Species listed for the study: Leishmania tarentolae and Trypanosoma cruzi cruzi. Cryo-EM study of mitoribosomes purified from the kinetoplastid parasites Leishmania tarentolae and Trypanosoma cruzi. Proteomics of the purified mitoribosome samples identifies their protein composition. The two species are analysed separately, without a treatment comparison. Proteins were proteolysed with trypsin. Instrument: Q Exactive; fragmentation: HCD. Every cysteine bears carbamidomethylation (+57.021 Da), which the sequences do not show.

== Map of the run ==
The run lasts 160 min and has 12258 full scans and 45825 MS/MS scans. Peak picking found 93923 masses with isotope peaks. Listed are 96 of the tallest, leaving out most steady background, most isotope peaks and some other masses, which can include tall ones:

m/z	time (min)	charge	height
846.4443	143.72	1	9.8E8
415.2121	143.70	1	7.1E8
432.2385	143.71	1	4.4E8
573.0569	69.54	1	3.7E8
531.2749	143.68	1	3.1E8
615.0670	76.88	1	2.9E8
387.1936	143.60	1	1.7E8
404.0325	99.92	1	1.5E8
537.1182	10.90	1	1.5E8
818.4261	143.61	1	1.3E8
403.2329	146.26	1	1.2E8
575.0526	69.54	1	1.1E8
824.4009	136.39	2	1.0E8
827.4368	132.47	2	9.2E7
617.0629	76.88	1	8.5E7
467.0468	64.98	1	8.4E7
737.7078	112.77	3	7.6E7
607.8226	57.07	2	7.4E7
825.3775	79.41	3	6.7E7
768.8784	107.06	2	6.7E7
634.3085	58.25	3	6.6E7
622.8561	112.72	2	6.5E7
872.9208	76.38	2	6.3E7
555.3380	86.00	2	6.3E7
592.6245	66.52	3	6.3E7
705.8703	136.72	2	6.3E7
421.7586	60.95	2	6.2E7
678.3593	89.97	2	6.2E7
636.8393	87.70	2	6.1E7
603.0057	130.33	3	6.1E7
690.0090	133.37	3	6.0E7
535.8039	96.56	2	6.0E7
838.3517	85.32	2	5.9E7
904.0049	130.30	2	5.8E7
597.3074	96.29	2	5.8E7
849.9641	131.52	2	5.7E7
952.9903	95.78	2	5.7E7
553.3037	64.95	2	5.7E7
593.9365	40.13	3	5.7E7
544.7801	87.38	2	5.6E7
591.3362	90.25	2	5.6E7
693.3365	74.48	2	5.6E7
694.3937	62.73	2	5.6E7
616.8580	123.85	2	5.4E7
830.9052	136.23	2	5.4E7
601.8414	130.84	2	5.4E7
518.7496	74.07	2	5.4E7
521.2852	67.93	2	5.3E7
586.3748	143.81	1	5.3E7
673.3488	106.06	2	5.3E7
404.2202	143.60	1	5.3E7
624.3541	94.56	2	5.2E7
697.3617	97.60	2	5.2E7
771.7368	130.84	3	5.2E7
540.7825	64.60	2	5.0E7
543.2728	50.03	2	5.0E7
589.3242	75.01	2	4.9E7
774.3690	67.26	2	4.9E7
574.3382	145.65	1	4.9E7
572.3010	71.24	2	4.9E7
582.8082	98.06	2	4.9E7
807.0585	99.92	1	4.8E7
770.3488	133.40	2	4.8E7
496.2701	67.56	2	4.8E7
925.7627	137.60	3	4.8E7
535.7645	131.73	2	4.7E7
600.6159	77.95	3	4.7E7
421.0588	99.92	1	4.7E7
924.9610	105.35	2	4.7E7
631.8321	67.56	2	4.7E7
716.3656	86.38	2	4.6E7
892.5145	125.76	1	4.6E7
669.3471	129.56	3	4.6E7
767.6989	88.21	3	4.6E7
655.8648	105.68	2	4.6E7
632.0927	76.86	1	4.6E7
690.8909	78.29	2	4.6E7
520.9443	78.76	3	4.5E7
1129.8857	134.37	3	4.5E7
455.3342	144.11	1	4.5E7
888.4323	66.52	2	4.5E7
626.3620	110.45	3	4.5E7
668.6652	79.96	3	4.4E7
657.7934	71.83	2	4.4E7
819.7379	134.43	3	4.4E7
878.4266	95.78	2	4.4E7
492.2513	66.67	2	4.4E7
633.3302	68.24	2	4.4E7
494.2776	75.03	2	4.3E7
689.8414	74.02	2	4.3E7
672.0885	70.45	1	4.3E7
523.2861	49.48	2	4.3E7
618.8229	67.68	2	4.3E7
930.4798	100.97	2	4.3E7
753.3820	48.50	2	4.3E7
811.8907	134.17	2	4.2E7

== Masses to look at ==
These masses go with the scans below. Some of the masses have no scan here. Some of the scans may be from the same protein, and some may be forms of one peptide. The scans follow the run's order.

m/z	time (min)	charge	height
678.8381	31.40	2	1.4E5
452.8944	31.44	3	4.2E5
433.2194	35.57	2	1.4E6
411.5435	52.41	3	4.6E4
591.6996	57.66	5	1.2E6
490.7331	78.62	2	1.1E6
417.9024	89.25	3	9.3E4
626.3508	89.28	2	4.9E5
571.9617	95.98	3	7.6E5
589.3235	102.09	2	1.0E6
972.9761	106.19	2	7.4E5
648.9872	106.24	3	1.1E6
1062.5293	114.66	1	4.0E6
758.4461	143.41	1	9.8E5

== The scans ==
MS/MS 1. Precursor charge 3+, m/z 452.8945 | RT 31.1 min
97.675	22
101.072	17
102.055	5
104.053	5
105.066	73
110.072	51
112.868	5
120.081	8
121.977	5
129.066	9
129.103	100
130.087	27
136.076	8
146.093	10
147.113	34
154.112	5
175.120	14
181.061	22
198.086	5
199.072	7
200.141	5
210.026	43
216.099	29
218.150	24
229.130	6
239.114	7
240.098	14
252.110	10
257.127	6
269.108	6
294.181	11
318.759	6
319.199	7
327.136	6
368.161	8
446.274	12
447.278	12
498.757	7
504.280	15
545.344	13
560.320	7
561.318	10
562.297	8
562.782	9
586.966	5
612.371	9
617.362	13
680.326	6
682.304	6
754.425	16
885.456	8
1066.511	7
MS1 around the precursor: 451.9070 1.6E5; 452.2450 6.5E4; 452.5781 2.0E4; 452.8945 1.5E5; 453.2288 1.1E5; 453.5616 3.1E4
Peak identities: 147.113 [y1]; 218.150 [y2]; 319.199 [y3]; 504.280 [y5]; 617.362 [y6]; 754.425 [y7]; 885.456 [y8]; 216.099 [b2]; 129.103 [y1-H2O]; 130.087 [y1-NH3]; 200.141 [y2-H2O]; 498.757 [y9-NH3 2+]; 562.297 [y10-H2O 2+]; 562.782 [y10-NH3 2+]; 198.086 [b2-H2O]; 199.072 [b2-NH3]; 327.136 [b3-NH3]; 101.072 [immonium Q]; 104.053 [immonium M]; 110.072 [immonium H]
Best match: SQQQMHLNATAK
Certainty: 99%
Source protein: EngB-type G domain-containing protein (LtaPh_2206751, A0A640KFP8)

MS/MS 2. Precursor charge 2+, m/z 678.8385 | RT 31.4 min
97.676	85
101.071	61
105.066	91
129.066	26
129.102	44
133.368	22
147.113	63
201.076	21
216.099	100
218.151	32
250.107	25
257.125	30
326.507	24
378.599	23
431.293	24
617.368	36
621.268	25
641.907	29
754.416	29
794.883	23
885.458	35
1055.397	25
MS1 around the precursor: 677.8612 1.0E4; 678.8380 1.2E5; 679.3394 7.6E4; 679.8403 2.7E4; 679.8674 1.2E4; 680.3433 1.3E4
The same neutral mass as scan 1, at another charge and at about the same time. The peaks in common include that scan's b2, y1, y2, y6, y7 and y8.
Peak identities: 147.113 [y1]; 218.151 [y2]; 617.368 [y6]; 754.416 [y7]; 885.458 [y8]; 216.099 [b2]; 129.102 [y1-H2O]; 101.071 [immonium Q]
Best match: SQQQMHLNATAK
Certainty: 99%
Source protein: EngB-type G domain-containing protein (LtaPh_2206751, A0A640KFP8)

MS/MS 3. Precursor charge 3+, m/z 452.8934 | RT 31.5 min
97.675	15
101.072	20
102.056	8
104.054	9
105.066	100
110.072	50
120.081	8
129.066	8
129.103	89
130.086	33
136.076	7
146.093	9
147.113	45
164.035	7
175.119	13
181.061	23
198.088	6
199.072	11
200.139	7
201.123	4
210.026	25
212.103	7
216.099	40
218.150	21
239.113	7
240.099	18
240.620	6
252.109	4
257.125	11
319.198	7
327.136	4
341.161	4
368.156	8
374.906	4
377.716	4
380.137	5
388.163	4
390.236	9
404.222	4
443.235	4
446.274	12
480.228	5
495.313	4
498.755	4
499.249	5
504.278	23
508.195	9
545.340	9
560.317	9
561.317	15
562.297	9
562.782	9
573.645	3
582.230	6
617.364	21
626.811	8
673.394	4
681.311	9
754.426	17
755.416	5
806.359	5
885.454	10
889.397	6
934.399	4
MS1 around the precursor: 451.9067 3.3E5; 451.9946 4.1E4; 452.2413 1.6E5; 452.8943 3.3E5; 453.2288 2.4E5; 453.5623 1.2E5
The same precursor as scan 1 and at about the same time. The peaks in common include that scan's b2, y1, y2, y3, y5, y6 and y7.
Peak identities: 147.113 [y1]; 218.150 [y2]; 319.198 [y3]; 390.236 [y4]; 504.278 [y5]; 617.364 [y6]; 754.426 [y7]; 377.716 [y7 2+]; 443.235 [y8 2+]; 216.099 [b2]; 129.103 [y1-H2O]; 130.086 [y1-NH3]; 200.139 [y2-H2O]; 201.123 [y2-NH3]; 498.755 [y9-NH3 2+]; 562.782 [y10-NH3 2+]; 626.811 [y11-NH3 2+]; 198.088 [b2-H2O]; 199.072 [b2-NH3]; 388.163 [int. QQM]; 101.072 [immonium Q]; 104.054 [immonium M]; 110.072 [immonium H]
Best match: SQQQMHLNATAK
Certainty: 99%
Source protein: EngB-type G domain-containing protein (LtaPh_2206751, A0A640KFP8)

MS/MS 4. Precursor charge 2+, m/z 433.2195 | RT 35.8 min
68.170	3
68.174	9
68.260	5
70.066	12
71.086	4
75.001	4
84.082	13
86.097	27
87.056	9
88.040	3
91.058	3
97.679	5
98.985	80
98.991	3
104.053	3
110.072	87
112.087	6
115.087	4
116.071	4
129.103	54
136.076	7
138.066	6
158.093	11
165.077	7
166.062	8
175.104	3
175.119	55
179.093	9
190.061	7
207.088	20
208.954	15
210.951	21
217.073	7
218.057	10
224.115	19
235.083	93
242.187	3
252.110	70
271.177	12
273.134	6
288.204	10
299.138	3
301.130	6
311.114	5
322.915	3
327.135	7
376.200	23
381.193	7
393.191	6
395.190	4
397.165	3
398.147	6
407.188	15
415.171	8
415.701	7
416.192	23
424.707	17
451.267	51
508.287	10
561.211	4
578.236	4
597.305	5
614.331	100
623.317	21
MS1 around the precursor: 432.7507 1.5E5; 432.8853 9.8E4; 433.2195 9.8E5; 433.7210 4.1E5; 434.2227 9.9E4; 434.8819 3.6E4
Peak identities: none
Best match: unknown

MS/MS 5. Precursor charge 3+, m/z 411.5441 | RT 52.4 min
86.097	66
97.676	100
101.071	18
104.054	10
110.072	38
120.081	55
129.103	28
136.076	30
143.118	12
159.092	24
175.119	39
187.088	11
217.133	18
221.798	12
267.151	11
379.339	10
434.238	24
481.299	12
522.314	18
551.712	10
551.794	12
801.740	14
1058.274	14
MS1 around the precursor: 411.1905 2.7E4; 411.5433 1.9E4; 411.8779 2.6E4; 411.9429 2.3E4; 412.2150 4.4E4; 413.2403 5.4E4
Peak identities: none
Best match: none found

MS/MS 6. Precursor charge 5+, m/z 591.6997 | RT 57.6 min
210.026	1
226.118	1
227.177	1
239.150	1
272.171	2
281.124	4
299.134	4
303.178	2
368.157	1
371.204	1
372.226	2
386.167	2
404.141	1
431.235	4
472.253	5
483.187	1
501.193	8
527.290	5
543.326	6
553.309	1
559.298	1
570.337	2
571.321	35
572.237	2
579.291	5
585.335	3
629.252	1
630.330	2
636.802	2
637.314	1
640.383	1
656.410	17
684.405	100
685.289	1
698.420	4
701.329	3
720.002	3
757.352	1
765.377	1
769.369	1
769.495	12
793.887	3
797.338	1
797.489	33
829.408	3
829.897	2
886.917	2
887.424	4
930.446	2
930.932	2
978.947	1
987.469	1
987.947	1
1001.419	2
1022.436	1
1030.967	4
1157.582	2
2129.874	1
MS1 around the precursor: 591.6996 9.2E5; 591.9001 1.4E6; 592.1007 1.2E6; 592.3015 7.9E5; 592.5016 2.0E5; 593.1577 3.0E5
Peak identities: none
Best match: unknown

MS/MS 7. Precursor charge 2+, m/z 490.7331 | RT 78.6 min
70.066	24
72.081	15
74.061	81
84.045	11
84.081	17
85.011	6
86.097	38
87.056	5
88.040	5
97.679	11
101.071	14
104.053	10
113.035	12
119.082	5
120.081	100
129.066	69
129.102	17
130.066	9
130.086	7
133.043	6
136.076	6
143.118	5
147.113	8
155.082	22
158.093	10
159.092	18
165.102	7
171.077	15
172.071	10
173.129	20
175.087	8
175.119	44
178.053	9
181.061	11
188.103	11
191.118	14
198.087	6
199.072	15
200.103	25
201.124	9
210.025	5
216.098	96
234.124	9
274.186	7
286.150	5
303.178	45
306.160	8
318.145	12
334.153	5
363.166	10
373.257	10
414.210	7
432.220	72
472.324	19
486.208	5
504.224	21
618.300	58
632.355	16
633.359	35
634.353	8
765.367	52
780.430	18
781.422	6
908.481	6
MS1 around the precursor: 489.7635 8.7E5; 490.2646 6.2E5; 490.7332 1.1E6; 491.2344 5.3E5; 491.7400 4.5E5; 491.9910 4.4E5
Peak identities: 175.119 [y1]; 303.178 [y3]; 432.220 [y4]; 618.300 [y5]; 765.367 [y6]; 216.098 [b2]; 363.166 [b3]; 158.093 [y1-NH3]; 286.150 [y3-NH3]; 414.210 [y4-H2O]; 198.087 [b2-H2O]; 199.072 [b2-NH3]; 74.061 [a1]; 188.103 [a2]; 306.160 [int. FW-CO]; 334.153 [int. FW]; 84.045 [immonium E-H2O]; 87.056 [immonium N]; 120.081 [immonium F]; 159.092 [immonium W]
Best match: TNFWEGAR
Certainty: 99%
Source protein: ATP synthase F1 subunit gamma protein (LtaPh_2121000, A0A640KHE2)
Likely interfering peptide: AGAFCVVVR (2+, m/z 489.76): 129.066 [b2]; 200.103 [b3]; 274.186 [y2]; 373.257 [y3]; 472.324 [y4]; 632.355 [y5]

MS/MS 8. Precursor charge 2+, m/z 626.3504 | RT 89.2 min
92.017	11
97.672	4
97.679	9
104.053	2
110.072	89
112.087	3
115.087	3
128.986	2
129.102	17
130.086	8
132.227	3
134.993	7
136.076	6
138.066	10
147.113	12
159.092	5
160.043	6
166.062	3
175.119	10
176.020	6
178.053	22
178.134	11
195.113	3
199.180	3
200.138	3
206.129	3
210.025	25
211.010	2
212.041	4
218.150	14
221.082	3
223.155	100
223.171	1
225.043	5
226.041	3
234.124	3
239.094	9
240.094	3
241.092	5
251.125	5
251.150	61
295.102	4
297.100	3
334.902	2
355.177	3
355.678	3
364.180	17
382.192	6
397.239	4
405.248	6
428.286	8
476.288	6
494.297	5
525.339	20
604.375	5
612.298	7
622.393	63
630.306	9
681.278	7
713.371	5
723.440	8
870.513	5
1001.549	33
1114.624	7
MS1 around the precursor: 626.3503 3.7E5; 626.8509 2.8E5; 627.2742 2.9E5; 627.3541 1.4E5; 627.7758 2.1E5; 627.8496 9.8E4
Peak identities: 147.113 [y1]; 218.150 [y2]; 428.286 [y4]; 525.339 [y5]; 622.393 [y6]; 723.440 [y7]; 870.513 [y8]; 1001.549 [y9]; 1114.624 [y10]; 251.150 [b2]; 382.192 [b3]; 630.306 [b5]; 364.180 [b6 2+]; 129.102 [y1-H2O]; 130.086 [y1-NH3]; 200.138 [y2-H2O]; 612.298 [b5-H2O]; 355.177 [b6-H2O 2+]; 223.155 [a2]; 195.113 [int. PP]; 405.248 [int. PPPL]; 476.288 [int. PPPLA]; 104.053 [immonium M]; 110.072 [immonium H]
Best match: HIMFTPPPLAK
Certainty: 99%
Source protein: 3CxxC-type domain-containing protein (LtaPh_3544100, A0A640KV27)

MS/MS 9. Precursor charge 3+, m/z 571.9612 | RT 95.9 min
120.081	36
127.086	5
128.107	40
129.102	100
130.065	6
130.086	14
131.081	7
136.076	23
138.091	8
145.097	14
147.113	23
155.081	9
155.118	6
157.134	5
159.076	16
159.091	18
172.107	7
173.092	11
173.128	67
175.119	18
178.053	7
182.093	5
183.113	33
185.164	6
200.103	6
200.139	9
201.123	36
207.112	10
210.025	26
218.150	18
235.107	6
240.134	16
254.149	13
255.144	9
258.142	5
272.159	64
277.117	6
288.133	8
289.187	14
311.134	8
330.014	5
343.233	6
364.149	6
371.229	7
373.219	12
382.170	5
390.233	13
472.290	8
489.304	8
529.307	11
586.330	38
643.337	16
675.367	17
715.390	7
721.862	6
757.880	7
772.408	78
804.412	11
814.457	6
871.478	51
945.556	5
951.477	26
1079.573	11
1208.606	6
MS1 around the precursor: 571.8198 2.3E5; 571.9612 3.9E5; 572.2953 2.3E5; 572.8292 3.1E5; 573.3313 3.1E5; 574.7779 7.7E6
Peak identities: 147.113 [y1]; 218.150 [y2]; 289.187 [y3]; 145.097 [y3 2+]; 390.233 [y4]; 489.304 [y5]; 675.367 [y7]; 804.412 [y8]; 951.477 [y9]; 1079.573 [y10]; 1208.606 [y11]; 721.862 [y13 2+]; 201.123 [b2]; 272.159 [b3]; 129.102 [y1-H2O]; 130.086 [y1-NH3]; 200.139 [y2-H2O]; 183.113 [b2-H2O]; 254.149 [b3-H2O]; 173.128 [a2]; 364.149 [int. SFE]; 120.081 [immonium F]
Best match: VTASFEKFEGEVTAAK
Certainty: 99%
Source protein: EngB-type G domain-containing protein (LtaPh_2206751, A0A640KFP8)

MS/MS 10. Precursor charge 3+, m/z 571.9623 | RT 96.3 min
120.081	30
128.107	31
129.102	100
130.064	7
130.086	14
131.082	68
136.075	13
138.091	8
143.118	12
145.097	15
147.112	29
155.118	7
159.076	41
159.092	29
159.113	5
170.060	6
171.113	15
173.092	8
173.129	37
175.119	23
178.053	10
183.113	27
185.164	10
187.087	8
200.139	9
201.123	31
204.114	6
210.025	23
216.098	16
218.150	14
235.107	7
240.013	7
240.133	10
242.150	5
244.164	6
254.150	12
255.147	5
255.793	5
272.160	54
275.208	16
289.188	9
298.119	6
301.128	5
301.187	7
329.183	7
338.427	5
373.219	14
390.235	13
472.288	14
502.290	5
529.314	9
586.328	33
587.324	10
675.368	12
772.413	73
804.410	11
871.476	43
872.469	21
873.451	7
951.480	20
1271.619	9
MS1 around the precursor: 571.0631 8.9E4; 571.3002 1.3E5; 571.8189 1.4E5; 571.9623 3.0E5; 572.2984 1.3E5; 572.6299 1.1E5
Same precursor as scan 9 and at about the same time. Shared peaks include scan 9's y1, y2, y3, y3 2+, y4, y7, y8 and y9.
Peak identities: 147.112 [y1]; 218.150 [y2]; 289.188 [y3]; 145.097 [y3 2+]; 390.235 [y4]; 675.368 [y7]; 804.410 [y8]; 951.480 [y9]; 201.123 [b2]; 272.160 [b3]; 129.102 [y1-H2O]; 130.086 [y1-NH3]; 200.139 [y2-H2O]; 329.183 [y7-H2O 2+]; 183.113 [b2-H2O]; 254.150 [b3-H2O]; 173.129 [a2]; 244.164 [a3]; 120.081 [immonium F]
Best match: VTASFEKFEGEVTAAK
Certainty: 99%
Source protein: EngB-type G domain-containing protein (LtaPh_2206751, A0A640KFP8)

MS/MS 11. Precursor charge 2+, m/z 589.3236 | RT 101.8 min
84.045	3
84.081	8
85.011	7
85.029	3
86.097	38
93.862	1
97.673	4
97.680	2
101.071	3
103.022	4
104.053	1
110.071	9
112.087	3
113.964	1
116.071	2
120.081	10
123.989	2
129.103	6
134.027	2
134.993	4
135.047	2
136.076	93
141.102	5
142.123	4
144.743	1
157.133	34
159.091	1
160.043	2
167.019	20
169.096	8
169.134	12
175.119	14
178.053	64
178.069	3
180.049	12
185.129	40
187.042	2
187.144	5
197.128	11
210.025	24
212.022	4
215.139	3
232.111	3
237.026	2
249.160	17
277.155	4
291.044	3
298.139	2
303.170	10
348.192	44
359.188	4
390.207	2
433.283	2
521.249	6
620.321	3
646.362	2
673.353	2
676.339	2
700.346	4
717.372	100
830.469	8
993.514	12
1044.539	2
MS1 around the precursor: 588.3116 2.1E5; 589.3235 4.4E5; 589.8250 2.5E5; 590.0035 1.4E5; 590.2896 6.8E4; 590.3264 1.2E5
Peak identities: 175.119 [y1]; 390.207 [y3]; 521.249 [y4]; 620.321 [y5]; 717.372 [y6]; 359.188 [y6 2+]; 993.514 [y8]; 185.129 [b2]; 348.192 [b3]; 700.346 [y6-NH3]; 157.133 [a2]; 169.134 [int. PV-CO]; 197.128 [int. PV]; 249.160 [int. IY-CO]; 277.155 [int. IY]; 86.097 [immonium L/I]; 104.053 [immonium M]; 112.087 [immonium R-NH3]; 136.076 [immonium Y]
Best match: AIYIPVMTNR
Certainty: 99%
Source protein: ATP synthase F1 subunit gamma protein (LtaPh_2121000, A0A640KHE2)

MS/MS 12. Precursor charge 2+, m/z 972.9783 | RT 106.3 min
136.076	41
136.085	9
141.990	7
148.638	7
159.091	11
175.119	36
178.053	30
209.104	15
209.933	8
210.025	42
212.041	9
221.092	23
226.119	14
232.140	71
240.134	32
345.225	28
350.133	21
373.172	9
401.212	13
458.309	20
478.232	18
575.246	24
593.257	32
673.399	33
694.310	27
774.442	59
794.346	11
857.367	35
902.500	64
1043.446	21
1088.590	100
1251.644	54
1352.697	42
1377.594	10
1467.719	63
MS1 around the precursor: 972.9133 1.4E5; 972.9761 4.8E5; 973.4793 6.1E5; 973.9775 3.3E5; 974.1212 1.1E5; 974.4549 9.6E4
Peak identities: 175.119 [y1]; 232.140 [y2]; 345.225 [y3]; 458.309 [y4]; 673.399 [y6]; 774.442 [y7]; 902.500 [y8]; 1088.590 [y9]; 1251.644 [y10]; 1352.697 [y11]; 1467.719 [y12]; 221.092 [b2]; 350.133 [b3]; 478.232 [b4]; 593.257 [b5]; 694.310 [b6]; 857.367 [b7]; 1043.446 [b8]; 575.246 [b5-H2O]; 373.172 [int. EKD]; 136.076 [immonium Y]; 159.091 [immonium W]
Best match: YGEKDTYWQTSQLLGR
Certainty: 99%
Source protein: EngB-type G domain-containing protein (LtaPh_2206751, A0A640KFP8)

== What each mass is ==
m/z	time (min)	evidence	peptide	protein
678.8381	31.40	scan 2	SQQQMHLNATAK	EngB-type G domain-containing protein (A0A640KFP8)
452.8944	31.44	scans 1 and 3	SQQQMHLNATAK	EngB-type G domain-containing protein (A0A640KFP8)
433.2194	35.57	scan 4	unassigned	-
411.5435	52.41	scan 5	unassigned	-
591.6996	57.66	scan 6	unassigned	-
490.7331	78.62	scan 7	TNFWEGAR	ATP synthase F1 subunit gamma protein (A0A640KHE2)
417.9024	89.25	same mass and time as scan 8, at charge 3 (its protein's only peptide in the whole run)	HIMFTPPPLAK	3CxxC-type domain-containing protein (A0A640KV27) (rests on one peptide)
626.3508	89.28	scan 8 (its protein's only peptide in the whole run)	HIMFTPPPLAK	3CxxC-type domain-containing protein (A0A640KV27) (rests on one peptide)
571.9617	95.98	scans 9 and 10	VTASFEKFEGEVTAAK	EngB-type G domain-containing protein (A0A640KFP8)
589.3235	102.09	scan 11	AIYIPVMTNR	ATP synthase F1 subunit gamma protein (A0A640KHE2)
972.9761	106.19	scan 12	YGEKDTYWQTSQLLGR	EngB-type G domain-containing protein (A0A640KFP8)
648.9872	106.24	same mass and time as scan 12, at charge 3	YGEKDTYWQTSQLLGR	EngB-type G domain-containing protein (A0A640KFP8)
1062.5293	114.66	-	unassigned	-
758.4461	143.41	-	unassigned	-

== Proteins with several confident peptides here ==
- Scans 1, 2, 3, 9, 10 and 12: 3 peptides of EngB-type G domain-containing protein (LtaPh_2206751, A0A640KFP8). These scans cover residues 1080-1095, 1108-1119 and 1133-1148 of its 1155 residues.
- Scans 7 and 11: 2 peptides of ATP synthase F1 subunit gamma protein (LtaPh_2121000, A0A640KHE2). These scans cover residues 69-78 and 294-301 of its 303 residues.